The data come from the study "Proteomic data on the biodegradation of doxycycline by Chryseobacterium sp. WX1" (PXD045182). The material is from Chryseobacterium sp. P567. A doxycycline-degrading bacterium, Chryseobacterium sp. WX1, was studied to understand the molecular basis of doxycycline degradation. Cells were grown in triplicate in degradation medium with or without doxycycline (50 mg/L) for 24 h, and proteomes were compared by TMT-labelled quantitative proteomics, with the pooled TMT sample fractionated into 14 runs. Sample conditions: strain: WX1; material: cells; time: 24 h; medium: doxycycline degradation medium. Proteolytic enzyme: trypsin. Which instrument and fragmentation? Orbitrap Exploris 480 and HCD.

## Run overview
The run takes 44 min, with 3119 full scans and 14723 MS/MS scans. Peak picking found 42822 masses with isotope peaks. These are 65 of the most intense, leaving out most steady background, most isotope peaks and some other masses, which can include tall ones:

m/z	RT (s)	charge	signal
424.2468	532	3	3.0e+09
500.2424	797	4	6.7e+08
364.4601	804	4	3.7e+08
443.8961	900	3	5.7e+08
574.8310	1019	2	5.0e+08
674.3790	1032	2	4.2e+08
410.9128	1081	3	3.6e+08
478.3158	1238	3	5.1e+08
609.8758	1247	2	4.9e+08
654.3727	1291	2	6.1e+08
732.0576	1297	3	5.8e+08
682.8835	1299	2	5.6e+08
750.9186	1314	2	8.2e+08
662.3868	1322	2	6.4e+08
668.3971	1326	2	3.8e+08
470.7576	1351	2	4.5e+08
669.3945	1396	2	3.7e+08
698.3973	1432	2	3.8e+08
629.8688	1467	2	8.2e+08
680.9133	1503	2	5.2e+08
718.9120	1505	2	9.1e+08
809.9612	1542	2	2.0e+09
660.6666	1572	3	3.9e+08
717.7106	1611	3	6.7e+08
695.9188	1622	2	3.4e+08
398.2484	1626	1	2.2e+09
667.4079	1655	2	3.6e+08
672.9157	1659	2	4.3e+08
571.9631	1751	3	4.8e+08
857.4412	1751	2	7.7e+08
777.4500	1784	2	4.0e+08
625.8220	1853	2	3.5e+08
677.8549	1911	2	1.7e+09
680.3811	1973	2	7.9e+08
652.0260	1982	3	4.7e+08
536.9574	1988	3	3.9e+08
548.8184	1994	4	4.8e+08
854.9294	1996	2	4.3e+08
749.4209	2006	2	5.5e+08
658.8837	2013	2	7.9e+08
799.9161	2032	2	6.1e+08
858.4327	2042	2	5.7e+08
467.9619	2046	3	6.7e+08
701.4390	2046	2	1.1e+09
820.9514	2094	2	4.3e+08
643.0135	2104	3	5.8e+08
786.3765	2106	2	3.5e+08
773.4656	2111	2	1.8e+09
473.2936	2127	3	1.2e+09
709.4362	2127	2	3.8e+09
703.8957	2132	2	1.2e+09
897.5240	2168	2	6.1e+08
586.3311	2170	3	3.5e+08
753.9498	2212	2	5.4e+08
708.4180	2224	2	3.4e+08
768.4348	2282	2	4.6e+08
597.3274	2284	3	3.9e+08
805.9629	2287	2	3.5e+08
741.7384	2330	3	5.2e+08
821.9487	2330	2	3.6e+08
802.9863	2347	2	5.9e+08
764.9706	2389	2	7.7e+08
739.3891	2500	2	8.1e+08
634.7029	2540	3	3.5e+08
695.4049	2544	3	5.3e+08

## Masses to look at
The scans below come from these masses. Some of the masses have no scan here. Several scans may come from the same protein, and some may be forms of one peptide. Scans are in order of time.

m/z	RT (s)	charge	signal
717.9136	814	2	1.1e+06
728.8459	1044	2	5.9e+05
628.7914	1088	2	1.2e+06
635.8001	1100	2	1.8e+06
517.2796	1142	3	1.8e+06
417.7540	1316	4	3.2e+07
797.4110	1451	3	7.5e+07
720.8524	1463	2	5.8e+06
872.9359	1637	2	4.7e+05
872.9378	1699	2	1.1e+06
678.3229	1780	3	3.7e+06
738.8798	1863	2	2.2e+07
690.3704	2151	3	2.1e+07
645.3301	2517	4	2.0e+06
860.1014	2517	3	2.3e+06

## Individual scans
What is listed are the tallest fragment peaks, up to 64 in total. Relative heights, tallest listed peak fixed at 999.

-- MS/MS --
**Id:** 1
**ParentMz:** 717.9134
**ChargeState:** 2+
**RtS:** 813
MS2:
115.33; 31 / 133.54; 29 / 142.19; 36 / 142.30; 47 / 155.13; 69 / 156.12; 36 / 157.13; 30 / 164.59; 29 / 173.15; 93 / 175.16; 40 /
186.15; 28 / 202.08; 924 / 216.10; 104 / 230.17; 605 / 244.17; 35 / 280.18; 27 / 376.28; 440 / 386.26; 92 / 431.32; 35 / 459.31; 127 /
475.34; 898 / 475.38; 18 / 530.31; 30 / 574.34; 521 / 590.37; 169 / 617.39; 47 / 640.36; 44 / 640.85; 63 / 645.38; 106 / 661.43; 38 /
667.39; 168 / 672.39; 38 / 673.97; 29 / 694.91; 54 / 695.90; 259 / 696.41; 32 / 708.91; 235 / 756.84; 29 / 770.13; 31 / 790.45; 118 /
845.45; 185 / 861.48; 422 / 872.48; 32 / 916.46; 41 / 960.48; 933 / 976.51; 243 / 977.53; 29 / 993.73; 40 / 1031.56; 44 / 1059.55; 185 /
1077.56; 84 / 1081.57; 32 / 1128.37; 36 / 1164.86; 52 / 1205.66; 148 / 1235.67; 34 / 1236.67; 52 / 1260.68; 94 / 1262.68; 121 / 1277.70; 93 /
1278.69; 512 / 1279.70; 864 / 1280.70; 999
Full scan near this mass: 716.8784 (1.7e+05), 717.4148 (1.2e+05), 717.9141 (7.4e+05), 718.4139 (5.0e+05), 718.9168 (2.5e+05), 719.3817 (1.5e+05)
Interpreted peaks: [(376.28, "y(1) +K(tmt)"), (475.34, "y(2) +V"), (590.37, "y(3) +D"), (790.45, "y(5) +AE"), (861.48, "y(6) +A"), (976.51, "y(7) +D"), (667.39, "y(8)^2+ +K(tmt)"), (459.31, "b(2) +TK(tmt)"), (574.34, "b(3) +D"), (645.38, "b(4) +A"), (845.45, "b(6) +AE"), (960.48, "b(7) +D"), (1059.55, "b(8) +V"), (431.32, "a(2)"), (1031.56, "a(8)"), (708.91, "p-18^2+"), (230.17, "cleaved tag")]
Possible sequences:
- TK(tmt)DAAEDVK(tmt): 99%

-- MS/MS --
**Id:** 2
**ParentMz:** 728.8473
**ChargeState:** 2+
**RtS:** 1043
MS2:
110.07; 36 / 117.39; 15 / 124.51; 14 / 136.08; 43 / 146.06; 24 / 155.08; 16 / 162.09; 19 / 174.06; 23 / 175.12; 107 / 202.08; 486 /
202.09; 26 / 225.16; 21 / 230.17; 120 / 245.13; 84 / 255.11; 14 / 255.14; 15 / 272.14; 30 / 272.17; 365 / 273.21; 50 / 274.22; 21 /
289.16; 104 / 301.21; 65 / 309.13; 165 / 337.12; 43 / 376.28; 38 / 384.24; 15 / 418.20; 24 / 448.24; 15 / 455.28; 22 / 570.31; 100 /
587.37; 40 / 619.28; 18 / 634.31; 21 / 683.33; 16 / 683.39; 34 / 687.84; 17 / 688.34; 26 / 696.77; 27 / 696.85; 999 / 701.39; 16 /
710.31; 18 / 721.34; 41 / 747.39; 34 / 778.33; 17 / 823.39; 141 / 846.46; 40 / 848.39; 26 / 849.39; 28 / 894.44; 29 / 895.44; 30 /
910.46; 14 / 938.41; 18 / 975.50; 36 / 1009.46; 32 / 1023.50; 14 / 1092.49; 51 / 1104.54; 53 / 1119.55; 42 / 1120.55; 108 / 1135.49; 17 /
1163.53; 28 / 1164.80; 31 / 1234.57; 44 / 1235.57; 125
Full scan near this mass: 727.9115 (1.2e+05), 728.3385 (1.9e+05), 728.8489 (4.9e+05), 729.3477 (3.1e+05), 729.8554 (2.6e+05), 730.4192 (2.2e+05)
Interpreted peaks: [(175.12, "y(1) +R"), (289.16, "y(2) +N"), (418.20, "y(3) +E"), (710.31, "y(5) +YE"), (823.39, "y(6) +I"), (938.41, "y(7) +D"), (1009.46, "y(8) +A"), (301.21, "b(1) +(tmt)-A"), (448.24, "b(2) +M(ox)"), (634.31, "b(4) +AD"), (747.39, "b(5) +I"), (272.14, "y(2)-17"), (1092.49, "y(9)-64"), (384.24, "b(2)-64"), (455.28, "b(3)-64"), (570.31, "b(4)-64"), (683.39, "b(5)-64"), (846.46, "b(6)-64"), (975.50, "b(7)-64"), (1104.54, "b(8)-64"), (273.21, "a(1)"), (696.85, "p-64^2+"), (136.08, "imm(Y)"), (230.17, "cleaved tag")]
Possible sequences:
- (tmt)-AM(ox)ADIYEENR: 99%

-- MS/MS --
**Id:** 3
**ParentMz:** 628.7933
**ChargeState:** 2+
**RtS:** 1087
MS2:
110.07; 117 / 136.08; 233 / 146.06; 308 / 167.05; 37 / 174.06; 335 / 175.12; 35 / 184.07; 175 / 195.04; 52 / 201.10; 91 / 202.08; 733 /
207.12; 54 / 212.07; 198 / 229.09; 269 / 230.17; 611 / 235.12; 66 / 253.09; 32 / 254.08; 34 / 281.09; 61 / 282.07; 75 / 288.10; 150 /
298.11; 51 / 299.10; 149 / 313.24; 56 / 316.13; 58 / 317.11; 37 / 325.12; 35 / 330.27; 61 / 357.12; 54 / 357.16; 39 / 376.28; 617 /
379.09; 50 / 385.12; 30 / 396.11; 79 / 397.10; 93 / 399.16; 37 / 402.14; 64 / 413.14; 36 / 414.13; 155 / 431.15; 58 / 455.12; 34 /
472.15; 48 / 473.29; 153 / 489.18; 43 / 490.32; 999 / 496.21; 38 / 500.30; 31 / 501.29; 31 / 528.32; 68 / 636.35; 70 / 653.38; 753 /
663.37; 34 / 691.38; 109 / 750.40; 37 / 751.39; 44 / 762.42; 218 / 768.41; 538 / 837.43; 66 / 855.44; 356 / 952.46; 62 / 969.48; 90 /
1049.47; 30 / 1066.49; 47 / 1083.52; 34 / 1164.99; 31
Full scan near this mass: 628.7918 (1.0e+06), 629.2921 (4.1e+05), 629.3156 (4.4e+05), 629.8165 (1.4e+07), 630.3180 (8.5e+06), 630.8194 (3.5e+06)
Interpreted peaks: [(376.28, "y(1) +K(tmt)"), (490.32, "y(2) +N"), (653.38, "y(3) +Y"), (768.41, "y(4) +D"), (855.44, "y(5) +S"), (969.48, "y(6) +N"), (1083.52, "y(7) +N"), (174.06, "b(1) +(ac)-M"), (288.10, "b(2) +N"), (402.14, "b(3) +N"), (489.18, "b(4) +S"), (473.29, "y(2)-17"), (636.35, "y(3)-17"), (750.40, "y(4)-18"), (751.39, "y(4)-17"), (837.43, "y(5)-18"), (952.46, "y(6)-17"), (1066.49, "y(7)-17"), (385.12, "b(3)-17"), (472.15, "b(4)-17"), (146.06, "a(1)"), (201.10, "int NN-28"), (229.09, "int NN"), (298.11, "int NNS-18"), (299.10, "int NSD-18"), (316.13, "int NNS"), (317.11, "int NSD"), (431.15, "int NNSD"), (136.08, "imm(Y)"), (230.17, "cleaved tag")]
Possible sequences:
- (ac)-MNNSDYNK(tmt): 99%

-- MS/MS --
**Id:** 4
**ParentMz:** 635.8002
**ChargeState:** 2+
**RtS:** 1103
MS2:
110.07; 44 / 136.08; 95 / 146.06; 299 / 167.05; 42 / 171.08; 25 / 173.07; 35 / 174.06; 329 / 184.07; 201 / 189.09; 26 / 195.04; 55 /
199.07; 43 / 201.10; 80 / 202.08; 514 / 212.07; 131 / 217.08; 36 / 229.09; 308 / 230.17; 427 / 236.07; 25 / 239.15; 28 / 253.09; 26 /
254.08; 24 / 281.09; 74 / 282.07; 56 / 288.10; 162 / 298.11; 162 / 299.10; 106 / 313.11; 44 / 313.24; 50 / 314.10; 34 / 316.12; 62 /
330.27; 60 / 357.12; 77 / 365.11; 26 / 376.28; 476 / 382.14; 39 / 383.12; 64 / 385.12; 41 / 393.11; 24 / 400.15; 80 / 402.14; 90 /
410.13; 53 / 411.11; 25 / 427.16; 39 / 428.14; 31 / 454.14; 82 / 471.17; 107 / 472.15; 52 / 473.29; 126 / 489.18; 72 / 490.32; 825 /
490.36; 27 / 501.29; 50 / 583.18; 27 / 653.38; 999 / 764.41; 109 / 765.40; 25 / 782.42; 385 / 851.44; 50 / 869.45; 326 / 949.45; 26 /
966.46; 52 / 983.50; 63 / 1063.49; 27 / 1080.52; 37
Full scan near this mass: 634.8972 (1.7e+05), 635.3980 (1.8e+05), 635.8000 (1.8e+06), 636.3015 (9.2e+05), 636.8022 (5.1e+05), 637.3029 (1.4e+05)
Interpreted peaks: [(376.28, "y(1) +K(tmt)"), (490.32, "y(2) +N"), (653.38, "y(3) +Y"), (782.42, "y(4) +E"), (869.45, "y(5) +S"), (983.50, "y(6) +N"), (174.06, "b(1) +(ac)-M"), (288.10, "b(2) +N"), (402.14, "b(3) +N"), (489.18, "b(4) +S"), (473.29, "y(2)-17"), (764.41, "y(4)-18"), (765.40, "y(4)-17"), (851.44, "y(5)-18"), (966.46, "y(6)-17"), (1080.52, "y(7)-17"), (385.12, "b(3)-17"), (471.17, "b(4)-18"), (472.15, "b(4)-17"), (146.06, "a(1)"), (189.09, "int SE-28"), (199.07, "int SE-18"), (201.10, "int NN-28"), (217.08, "int SE"), (229.09, "int NN"), (298.11, "int NNS-18"), (316.12, "int NNS"), (136.08, "imm(Y)"), (230.17, "cleaved tag")]
Possible sequences:
- (ac)-MNNSEYNK(tmt): 99%

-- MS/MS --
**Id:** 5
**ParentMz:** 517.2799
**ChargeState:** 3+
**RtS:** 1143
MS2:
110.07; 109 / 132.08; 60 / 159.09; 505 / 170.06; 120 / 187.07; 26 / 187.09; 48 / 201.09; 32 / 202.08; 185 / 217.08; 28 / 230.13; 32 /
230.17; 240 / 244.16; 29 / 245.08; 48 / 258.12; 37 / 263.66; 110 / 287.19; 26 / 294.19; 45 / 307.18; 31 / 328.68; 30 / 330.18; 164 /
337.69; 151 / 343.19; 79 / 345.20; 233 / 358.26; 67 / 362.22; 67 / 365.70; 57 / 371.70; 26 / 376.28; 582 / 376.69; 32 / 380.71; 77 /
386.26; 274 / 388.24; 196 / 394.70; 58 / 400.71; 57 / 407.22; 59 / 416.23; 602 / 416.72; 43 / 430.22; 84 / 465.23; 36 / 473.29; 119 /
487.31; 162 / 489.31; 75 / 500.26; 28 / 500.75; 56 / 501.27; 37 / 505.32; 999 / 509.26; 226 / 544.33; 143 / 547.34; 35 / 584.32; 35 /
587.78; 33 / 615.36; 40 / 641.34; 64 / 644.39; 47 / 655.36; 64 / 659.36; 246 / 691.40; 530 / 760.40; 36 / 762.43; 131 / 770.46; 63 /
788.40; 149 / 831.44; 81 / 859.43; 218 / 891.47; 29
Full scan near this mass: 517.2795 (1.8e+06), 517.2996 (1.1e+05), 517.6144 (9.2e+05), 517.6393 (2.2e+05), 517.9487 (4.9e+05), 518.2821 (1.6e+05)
Interpreted peaks: [(376.28, "y(1) +K(tmt)"), (505.32, "y(2) +E"), (691.40, "y(3) +W"), (762.43, "y(4) +A"), (891.47, "y(5) +E"), (473.29, "b(2) +DK(tmt)"), (544.33, "b(3) +A"), (659.36, "b(4) +D"), (330.18, "b(4)^2+"), (788.40, "b(5) +E"), (394.70, "b(5)^2+"), (859.43, "b(6) +A"), (430.22, "b(6)^2+"), (587.78, "b(8)^2+ +WE"), (358.26, "y(1)-18"), (487.31, "y(2)-18"), (244.16, "y(2)-18^2+"), (337.69, "y(3)-17^2+"), (263.66, "b(3)-18^2+"), (641.34, "b(4)-18"), (760.40, "a(5)"), (831.44, "a(6)"), (187.07, "int AD"), (201.09, "int EA"), (217.08, "int DE-28"), (230.13, "int AW-28"), (245.08, "int DE"), (258.12, "int AW"), (159.09, "imm(W)"), (230.17, "cleaved tag")]
Possible sequences:
- DK(tmt)ADEAWEK(tmt): 98%

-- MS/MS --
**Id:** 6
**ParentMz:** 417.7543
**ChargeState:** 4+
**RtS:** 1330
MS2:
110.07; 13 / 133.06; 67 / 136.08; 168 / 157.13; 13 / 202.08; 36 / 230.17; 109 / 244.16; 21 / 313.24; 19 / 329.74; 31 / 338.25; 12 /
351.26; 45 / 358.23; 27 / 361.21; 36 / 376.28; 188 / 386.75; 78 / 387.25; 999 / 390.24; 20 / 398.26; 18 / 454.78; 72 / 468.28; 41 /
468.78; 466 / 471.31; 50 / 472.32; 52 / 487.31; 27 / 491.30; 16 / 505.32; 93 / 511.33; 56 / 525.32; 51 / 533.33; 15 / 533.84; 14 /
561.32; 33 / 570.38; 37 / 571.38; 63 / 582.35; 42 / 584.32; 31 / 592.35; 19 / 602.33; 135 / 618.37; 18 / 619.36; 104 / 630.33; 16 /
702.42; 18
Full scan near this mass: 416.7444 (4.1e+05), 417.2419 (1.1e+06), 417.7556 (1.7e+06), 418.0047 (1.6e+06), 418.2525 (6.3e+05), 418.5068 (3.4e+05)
Interpreted peaks: [(376.28, "y(1) +K(tmt)"), (505.32, "y(2) +E"), (619.36, "y(3) +N"), (329.74, "b(2)^2+ +(tmt)-AK(tmt)"), (387.25, "b(3)^2+ +D"), (468.78, "b(4)^2+ +Y"), (525.32, "b(5)^2+ +I"), (582.35, "b(6)^2+ +N"), (487.31, "y(2)-18"), (244.16, "y(2)-18^2+"), (602.33, "y(3)-17"), (136.08, "imm(Y)"), (230.17, "cleaved tag")]
Possible sequences:
- (tmt)-AK(tmt)DYINEK(tmt): 95%

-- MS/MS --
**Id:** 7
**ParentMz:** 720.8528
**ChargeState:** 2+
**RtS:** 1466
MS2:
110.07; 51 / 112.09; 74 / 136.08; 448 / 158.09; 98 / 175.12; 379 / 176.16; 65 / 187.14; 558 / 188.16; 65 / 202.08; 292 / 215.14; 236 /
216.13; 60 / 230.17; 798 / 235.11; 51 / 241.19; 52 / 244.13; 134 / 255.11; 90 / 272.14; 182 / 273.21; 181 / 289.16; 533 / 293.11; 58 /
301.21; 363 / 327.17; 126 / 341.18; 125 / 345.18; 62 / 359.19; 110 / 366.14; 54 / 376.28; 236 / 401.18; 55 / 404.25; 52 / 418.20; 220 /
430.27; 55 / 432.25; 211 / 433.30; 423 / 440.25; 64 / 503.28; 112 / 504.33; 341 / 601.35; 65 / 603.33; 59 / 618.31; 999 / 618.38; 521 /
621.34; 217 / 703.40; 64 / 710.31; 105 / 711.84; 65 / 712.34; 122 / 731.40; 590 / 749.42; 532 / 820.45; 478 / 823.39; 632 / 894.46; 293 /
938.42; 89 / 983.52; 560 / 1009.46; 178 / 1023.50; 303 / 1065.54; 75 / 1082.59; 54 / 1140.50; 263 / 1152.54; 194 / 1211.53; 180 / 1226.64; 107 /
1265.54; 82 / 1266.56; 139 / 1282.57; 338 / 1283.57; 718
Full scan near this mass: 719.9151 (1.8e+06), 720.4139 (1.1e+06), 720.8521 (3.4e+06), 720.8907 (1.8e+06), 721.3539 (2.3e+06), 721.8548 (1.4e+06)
Compared with scan 2, the neutral mass is about 15.99 Da lighter. Shared peaks include that scan's b(1), y(1), y(2), y(3), y(5), y(6), y(7) and y(8). Moved by the same mass: that scan's b(2) to 432.25, b(4) to 618.31, b(5) to 731.40.
Interpreted peaks: [(175.12, "y(1) +R"), (289.16, "y(2) +N"), (418.20, "y(3) +E"), (710.31, "y(5) +YE"), (823.39, "y(6) +I"), (938.42, "y(7) +D"), (1009.46, "y(8) +A"), (1140.50, "y(9) +M"), (301.21, "b(1) +(tmt)-A"), (432.25, "b(2) +M"), (503.28, "b(3) +A"), (618.31, "b(4) +D"), (731.40, "b(5) +I"), (894.46, "b(6) +Y"), (1023.50, "b(7) +E"), (1152.54, "b(8) +E"), (158.09, "y(1)-17"), (272.14, "y(2)-17"), (401.18, "y(3)-17"), (273.21, "a(1)"), (404.25, "a(2)"), (703.40, "a(5)"), (712.34, "p-17^2+"), (293.11, "int YE"), (112.09, "imm(R-17)"), (136.08, "imm(Y)"), (230.17, "cleaved tag")]
Possible sequences:
- (tmt)-AMADIYEENR: 99%

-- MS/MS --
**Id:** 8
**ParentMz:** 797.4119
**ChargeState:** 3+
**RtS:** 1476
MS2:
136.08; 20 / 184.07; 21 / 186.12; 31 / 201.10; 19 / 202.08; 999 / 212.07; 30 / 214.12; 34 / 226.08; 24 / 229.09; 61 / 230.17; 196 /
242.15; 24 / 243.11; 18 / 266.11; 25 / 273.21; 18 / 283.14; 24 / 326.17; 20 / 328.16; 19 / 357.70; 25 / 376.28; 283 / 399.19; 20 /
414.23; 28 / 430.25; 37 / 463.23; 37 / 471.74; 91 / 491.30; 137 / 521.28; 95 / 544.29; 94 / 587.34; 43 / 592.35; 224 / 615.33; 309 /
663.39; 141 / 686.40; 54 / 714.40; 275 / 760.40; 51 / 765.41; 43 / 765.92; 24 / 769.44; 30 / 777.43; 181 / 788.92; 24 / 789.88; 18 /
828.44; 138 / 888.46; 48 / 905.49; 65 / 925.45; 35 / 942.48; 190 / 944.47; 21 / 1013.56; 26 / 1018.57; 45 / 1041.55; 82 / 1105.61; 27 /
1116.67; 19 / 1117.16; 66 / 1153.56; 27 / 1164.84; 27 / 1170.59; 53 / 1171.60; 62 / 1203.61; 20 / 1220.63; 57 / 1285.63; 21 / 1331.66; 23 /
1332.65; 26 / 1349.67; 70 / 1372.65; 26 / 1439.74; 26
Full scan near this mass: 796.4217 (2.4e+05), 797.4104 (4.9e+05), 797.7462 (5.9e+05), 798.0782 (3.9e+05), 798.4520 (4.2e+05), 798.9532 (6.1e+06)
Interpreted peaks: [(376.28, "y(1) +K(tmt)"), (491.30, "y(2) +D"), (592.35, "y(3) +T"), (663.39, "y(4) +A"), (777.43, "y(5) +N"), (905.49, "y(6) +Q"), (1018.57, "y(7) +L"), (1105.61, "y(8) +S"), (1220.63, "y(9) +N(deam)"), (1349.67, "y(10) +E"), (430.25, "b(2) +(tmt)-AE"), (544.29, "b(3) +N"), (615.33, "b(4) +A"), (714.40, "b(5) +V"), (828.44, "b(6) +N"), (942.48, "b(7) +N"), (1041.55, "b(8) +V"), (1170.59, "b(9) +E"), (1285.63, "b(10) +N(deam)"), (1372.65, "b(11) +S"), (760.40, "y(5)-17"), (1203.61, "y(9)-17"), (1331.66, "y(10)-18"), (1332.65, "y(10)-17"), (925.45, "b(7)-17"), (1153.56, "b(9)-17"), (273.21, "a(1)"), (587.34, "a(4)"), (686.40, "a(5)"), (1013.56, "a(8)"), (186.12, "int VN-28"), (201.10, "int NN-28"), (214.12, "int VN"), (229.09, "int NN"), (242.15, "int LQ"), (243.11, "int QN"), (328.16, "int VNN"), (230.17, "cleaved tag"), (1171.60, "b(9) iso1")]
Possible sequences:
- (tmt)-AENAVNNVEN(deam)SLQNATDK(tmt): 99%

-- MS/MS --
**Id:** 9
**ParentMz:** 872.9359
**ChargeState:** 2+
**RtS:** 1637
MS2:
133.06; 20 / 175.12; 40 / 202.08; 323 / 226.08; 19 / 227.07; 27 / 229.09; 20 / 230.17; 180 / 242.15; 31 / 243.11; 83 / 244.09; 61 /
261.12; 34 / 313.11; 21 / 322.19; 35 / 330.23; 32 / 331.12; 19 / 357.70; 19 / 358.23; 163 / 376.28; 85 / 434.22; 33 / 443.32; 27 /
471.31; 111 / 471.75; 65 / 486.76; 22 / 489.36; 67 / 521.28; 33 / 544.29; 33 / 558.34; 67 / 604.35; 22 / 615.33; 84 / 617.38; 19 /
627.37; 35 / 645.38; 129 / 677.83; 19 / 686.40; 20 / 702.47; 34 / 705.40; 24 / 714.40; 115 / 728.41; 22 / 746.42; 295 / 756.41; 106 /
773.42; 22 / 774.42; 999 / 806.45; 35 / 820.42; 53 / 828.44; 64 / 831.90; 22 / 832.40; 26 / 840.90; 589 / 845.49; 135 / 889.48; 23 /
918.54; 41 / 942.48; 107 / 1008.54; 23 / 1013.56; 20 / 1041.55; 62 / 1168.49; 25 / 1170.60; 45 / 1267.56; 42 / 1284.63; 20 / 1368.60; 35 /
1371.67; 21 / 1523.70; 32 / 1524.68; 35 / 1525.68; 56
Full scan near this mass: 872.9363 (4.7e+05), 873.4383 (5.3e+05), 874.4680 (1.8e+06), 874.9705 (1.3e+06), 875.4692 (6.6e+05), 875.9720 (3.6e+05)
Against scan 8, the neutral mass is about 645.36 Da lighter. Shared peaks include scan 8's b(3), b(4), b(5), b(6), b(7), b(8) and b(9).
Interpreted peaks: [(133.06, "y(1) +N"), (261.12, "y(2) +Q"), (544.29, "b(3) +(tmt)-AEN"), (615.33, "b(4) +A"), (714.40, "b(5) +V"), (828.44, "b(6) +N"), (942.48, "b(7) +N"), (1041.55, "b(8) +V"), (1170.60, "b(9) +E"), (1284.63, "b(10) +N"), (1371.67, "b(11) +S"), (243.11, "y(2)-18"), (244.09, "y(2)-17"), (686.40, "a(5)"), (1013.56, "a(8)"), (230.17, "cleaved tag")]
Possible sequences:
- (tmt)-AENAVNNVENSLQN: 90%

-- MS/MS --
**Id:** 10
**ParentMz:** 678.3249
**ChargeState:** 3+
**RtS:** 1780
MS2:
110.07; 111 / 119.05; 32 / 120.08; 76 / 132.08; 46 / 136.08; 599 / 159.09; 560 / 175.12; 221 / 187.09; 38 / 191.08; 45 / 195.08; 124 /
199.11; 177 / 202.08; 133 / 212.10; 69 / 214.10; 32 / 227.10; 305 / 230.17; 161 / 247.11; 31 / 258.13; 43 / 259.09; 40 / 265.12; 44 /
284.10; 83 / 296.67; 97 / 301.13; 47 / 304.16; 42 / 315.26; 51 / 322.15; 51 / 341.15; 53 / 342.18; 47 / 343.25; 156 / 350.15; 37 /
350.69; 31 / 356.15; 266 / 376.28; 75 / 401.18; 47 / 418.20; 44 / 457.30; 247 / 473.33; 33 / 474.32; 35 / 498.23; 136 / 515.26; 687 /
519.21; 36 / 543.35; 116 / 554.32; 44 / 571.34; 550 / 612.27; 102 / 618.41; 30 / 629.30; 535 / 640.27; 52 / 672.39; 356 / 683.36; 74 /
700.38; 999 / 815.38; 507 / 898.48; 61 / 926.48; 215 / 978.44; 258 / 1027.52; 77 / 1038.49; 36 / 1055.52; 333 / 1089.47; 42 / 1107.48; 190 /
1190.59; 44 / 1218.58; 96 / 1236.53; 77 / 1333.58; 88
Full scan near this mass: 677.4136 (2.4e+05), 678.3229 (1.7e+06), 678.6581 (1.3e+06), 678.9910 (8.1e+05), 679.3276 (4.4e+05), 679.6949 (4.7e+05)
Interpreted peaks: [(175.12, "y(1) +R"), (304.16, "y(2) +E"), (418.20, "y(3) +N"), (515.26, "y(4) +P"), (258.13, "y(4)^2+"), (629.30, "y(5) +N"), (815.38, "y(6) +W"), (978.44, "y(7) +Y"), (1107.48, "y(8) +E"), (1236.53, "y(9) +E"), (1333.58, "y(10) +P"), (343.25, "b(1) +(tmt)-L"), (457.30, "b(2) +N"), (571.34, "b(3) +N"), (700.38, "b(4) +E"), (926.48, "b(6) +PE"), (1055.52, "b(7) +E"), (1218.58, "b(8) +Y"), (401.18, "y(3)-17"), (498.23, "y(4)-17"), (612.27, "y(5)-17"), (1089.47, "y(8)-18"), (554.32, "b(3)-17"), (683.36, "b(4)-17"), (1038.49, "b(7)-17"), (315.26, "a(1)"), (543.35, "a(3)"), (672.39, "a(4)"), (898.48, "a(6)"), (1027.52, "a(7)"), (1190.59, "a(8)"), (199.11, "int EP-28"), (212.10, "int NP"), (227.10, "int EP"), (259.09, "int EE"), (301.13, "int WN"), (322.15, "int YW-28"), (341.15, "int NEP"), (350.15, "int YW"), (356.15, "int EPE"), (519.21, "int PEEY"), (136.08, "imm(Y)"), (159.09, "imm(W)"), (230.17, "cleaved tag")]
Possible sequences:
- (tmt)-LNNEPEEYWNPNER: 50%
- (tmt)-INNEPEEYWNPNER: 50%
Mass alone cannot separate the I and L versions.

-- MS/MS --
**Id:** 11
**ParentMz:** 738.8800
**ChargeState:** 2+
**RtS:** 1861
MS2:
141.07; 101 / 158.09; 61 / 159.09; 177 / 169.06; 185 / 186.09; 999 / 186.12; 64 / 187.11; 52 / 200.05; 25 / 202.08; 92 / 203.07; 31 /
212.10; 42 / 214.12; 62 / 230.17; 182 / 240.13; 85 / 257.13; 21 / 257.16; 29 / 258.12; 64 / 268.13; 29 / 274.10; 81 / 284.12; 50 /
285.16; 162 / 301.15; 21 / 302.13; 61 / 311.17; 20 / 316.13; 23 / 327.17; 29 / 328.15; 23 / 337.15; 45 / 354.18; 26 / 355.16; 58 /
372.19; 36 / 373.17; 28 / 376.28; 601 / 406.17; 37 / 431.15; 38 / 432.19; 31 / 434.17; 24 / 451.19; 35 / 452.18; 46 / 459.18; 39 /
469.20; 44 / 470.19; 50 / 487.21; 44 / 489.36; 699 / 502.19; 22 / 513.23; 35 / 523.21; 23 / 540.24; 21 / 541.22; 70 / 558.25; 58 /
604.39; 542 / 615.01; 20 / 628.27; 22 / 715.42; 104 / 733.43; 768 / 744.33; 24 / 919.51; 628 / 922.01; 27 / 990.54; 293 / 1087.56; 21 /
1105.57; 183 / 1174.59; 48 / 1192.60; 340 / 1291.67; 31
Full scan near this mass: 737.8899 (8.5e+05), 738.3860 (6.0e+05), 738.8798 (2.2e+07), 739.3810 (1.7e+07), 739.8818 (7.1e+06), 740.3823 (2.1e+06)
Interpreted peaks: [(376.28, "y(1) +K(tmt)"), (489.36, "y(2) +I"), (604.39, "y(3) +D"), (733.43, "y(4) +E"), (919.51, "y(5) +W"), (990.54, "y(6) +A"), (1105.57, "y(7) +D"), (1192.60, "y(8) +S"), (1291.67, "y(9) +V"), (186.09, "b(2) +AN"), (285.16, "b(3) +V"), (372.19, "b(4) +S"), (487.21, "b(5) +D"), (558.25, "b(6) +A"), (744.33, "b(7) +W"), (715.42, "y(4)-18"), (1087.56, "y(7)-18"), (1174.59, "y(8)-18"), (169.06, "b(2)-17"), (268.13, "b(3)-17"), (354.18, "b(4)-18"), (355.16, "b(4)-17"), (469.20, "b(5)-18"), (470.19, "b(5)-17"), (540.24, "b(6)-18"), (541.22, "b(6)-17"), (158.09, "a(2)"), (257.16, "a(3)"), (186.12, "int NV-28"), (187.11, "int VS"), (203.07, "int SD"), (214.12, "int NV"), (258.12, "int AW"), (274.10, "int SDA"), (284.12, "int VSD-18"), (301.15, "int NVS"), (302.13, "int VSD"), (316.13, "int WE"), (373.17, "int VSDA"), (431.15, "int WED"), (502.19, "int DAWE"), (159.09, "imm(W)"), (230.17, "cleaved tag")]
Possible sequences:
- ANVSDAWEDIK(tmt): 99%

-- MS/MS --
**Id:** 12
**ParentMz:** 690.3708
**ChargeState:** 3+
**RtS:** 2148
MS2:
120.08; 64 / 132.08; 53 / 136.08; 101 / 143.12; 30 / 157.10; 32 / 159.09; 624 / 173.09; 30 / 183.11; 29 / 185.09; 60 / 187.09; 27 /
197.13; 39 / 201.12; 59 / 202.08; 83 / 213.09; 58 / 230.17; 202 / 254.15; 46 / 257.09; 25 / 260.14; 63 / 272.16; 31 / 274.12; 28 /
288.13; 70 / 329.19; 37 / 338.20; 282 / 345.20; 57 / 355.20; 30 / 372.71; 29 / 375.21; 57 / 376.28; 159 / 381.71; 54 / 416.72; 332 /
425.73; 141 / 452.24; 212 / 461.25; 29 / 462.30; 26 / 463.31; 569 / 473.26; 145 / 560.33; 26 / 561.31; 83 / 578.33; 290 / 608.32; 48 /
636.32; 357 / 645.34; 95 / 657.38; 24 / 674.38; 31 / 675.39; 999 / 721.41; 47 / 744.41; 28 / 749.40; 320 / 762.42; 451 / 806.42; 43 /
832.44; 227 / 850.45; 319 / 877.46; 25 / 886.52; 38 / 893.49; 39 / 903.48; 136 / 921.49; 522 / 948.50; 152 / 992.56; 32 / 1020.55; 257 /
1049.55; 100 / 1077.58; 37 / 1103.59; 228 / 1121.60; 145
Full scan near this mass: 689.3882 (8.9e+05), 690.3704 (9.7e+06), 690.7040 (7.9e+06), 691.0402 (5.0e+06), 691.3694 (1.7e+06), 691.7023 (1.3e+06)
Interpreted peaks: [(376.28, "y(1) +K(tmt)"), (463.31, "y(2) +S"), (578.33, "y(3) +D"), (675.39, "y(4) +P"), (338.20, "y(4)^2+"), (762.42, "y(5) +S"), (381.71, "y(5)^2+"), (948.50, "y(6) +W"), (1049.55, "y(7) +T"), (345.20, "b(1) +(tmt)-D"), (473.26, "b(2) +Q"), (636.32, "b(3) +Y"), (749.40, "b(4) +L"), (850.45, "b(5) +T"), (921.49, "b(6) +A"), (1020.55, "b(7) +V"), (1121.60, "b(8) +T"), (560.33, "y(3)-18"), (561.31, "y(3)-17"), (657.38, "y(4)-18"), (329.19, "y(4)-18^2+"), (744.41, "y(5)-18"), (372.71, "y(5)-18^2+"), (832.44, "b(5)-18"), (903.48, "b(6)-18"), (1103.59, "b(8)-18"), (608.32, "a(3)"), (721.41, "a(4)"), (893.49, "a(6)"), (992.56, "a(7)"), (157.10, "int SP-28"), (173.09, "int TA"), (183.11, "int VT-18"), (185.09, "int SP"), (201.12, "int VT"), (213.09, "int PD"), (254.15, "int TAV-18"), (260.14, "int TW-28"), (272.16, "int TAV"), (274.12, "int WS"), (288.13, "int TW"), (136.08, "imm(Y)"), (159.09, "imm(W)"), (230.17, "cleaved tag")]
Possible sequences:
- (tmt)-DQYLTAVTWSPDSK(tmt): 99%

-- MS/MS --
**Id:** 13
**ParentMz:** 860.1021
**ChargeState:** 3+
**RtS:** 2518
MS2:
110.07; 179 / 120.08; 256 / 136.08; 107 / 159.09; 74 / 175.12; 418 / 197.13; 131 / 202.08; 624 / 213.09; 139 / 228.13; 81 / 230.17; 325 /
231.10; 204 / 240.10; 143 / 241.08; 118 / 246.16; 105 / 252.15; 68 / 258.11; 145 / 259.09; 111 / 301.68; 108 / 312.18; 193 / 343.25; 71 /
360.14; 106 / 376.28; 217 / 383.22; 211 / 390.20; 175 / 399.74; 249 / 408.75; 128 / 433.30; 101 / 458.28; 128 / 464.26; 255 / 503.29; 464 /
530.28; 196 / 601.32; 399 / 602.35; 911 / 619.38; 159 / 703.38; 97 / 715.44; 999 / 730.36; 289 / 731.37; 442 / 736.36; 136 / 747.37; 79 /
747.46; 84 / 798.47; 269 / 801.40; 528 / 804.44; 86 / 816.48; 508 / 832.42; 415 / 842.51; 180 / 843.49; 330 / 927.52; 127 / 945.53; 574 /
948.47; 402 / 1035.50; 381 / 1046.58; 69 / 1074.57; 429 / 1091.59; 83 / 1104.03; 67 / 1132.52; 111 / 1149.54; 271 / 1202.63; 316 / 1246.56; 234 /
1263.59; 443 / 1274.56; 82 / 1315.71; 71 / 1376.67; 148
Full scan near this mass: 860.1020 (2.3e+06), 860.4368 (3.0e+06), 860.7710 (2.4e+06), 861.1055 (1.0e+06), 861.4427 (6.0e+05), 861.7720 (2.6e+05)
Interpreted peaks: [(175.12, "y(1) +R"), (312.18, "y(2) +H"), (383.22, "y(3) +A"), (530.28, "y(4) +F"), (601.32, "y(5) +A"), (730.36, "y(6) +E"), (801.40, "y(7) +A"), (948.47, "y(8) +F"), (1035.50, "y(9) +S"), (1149.54, "y(10) +N"), (1263.59, "y(11) +N"), (1376.67, "y(12) +L"), (390.20, "b(1) +(tmt)-C(cam)"), (503.29, "b(2) +I"), (602.35, "b(3) +V"), (715.44, "b(4) +L"), (816.48, "b(5) +T"), (945.53, "b(6) +E"), (1074.57, "b(7) +E"), (1202.63, "b(8) +Q"), (1315.71, "b(9) +L"), (1132.52, "y(10)-17"), (1246.56, "y(11)-17"), (798.47, "b(5)-18"), (927.52, "b(6)-18"), (1046.58, "a(7)"), (213.09, "int TE-18"), (228.13, "int LN"), (231.10, "int TE"), (240.10, "int EQ-18"), (241.08, "int EE-18"), (258.11, "int EQ"), (259.09, "int EE"), (360.14, "int TEE"), (110.07, "imm(H)"), (120.08, "imm(F)"), (230.17, "cleaved tag")]
Possible sequences:
- (tmt)-C(cam)IVLTEEQLNNSFAEAFAHR: 99%

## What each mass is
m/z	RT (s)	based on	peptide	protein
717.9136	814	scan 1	TK(tmt)DAAEDVK(tmt)	YtxH domain-containing protein (A0A411DTF5)
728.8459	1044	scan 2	(tmt)-AM(ox)ADIYEENR	3-methyl-2-oxobutanoate dehydrogenase (2-methylpropanoyl-transferring) (A0A0N0ZVR5)
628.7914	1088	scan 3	(ac)-MNNSDYNK(tmt)	a variant or close relative of YtxH domain-containing protein (A0A411DTF5)
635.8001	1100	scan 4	(ac)-MNNSEYNK(tmt)	YtxH domain-containing protein (A0A411DTF5)
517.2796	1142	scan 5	DK(tmt)ADEAWEK(tmt)	YtxH domain-containing protein (A0A411DTF5)
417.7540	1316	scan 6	(tmt)-AK(tmt)DYINEK(tmt)	YtxH domain-containing protein (A0A411DTF5)
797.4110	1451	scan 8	(tmt)-AENAVNNVEN(deam)SLQNATDK(tmt)	YtxH domain-containing protein (A0A411DTF5)
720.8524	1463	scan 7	(tmt)-AMADIYEENR	3-methyl-2-oxobutanoate dehydrogenase (2-methylpropanoyl-transferring) (A0A0N0ZVR5)
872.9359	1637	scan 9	(tmt)-AENAVNNVENSLQN	YtxH domain-containing protein (A0A411DTF5)
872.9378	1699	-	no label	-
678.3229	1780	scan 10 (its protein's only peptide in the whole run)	(tmt)-LNNEPEEYWNPNER (I or L uncertain)	Corrinoid adenosyltransferase (A0AAD0YVL4) (rests on one peptide)
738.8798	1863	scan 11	ANVSDAWEDIK(tmt)	YtxH domain-containing protein (A0A411DTF5)
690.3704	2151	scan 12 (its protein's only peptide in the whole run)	(tmt)-DQYLTAVTWSPDSK(tmt)	S9 family peptidase (A0A411DPE0) (rests on one peptide)
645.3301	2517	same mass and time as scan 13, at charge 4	(tmt)-C(cam)IVLTEEQLNNSFAEAFAHR	3-methyl-2-oxobutanoate dehydrogenase (2-methylpropanoyl-transferring) (A0A0N0ZVR5)
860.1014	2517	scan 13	(tmt)-C(cam)IVLTEEQLNNSFAEAFAHR	3-methyl-2-oxobutanoate dehydrogenase (2-methylpropanoyl-transferring) (A0A0N0ZVR5)

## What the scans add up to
- Scans 1, 3, 4, 5, 6, 8, 9 and 11: 8 peptides of YtxH domain-containing protein (EU348_21415, A0A411DTF5, Chryseobacterium indologenes) or of its close relatives.
- Scans 2, 7 and 13: 2 peptides of 3-methyl-2-oxobutanoate dehydrogenase (2-methylpropanoyl-transferring) (AOB46_04665, A0A0N0ZVR5, Chryseobacterium indologenes). These scans cover residues 26-35 and 620-639 of its 690 residues.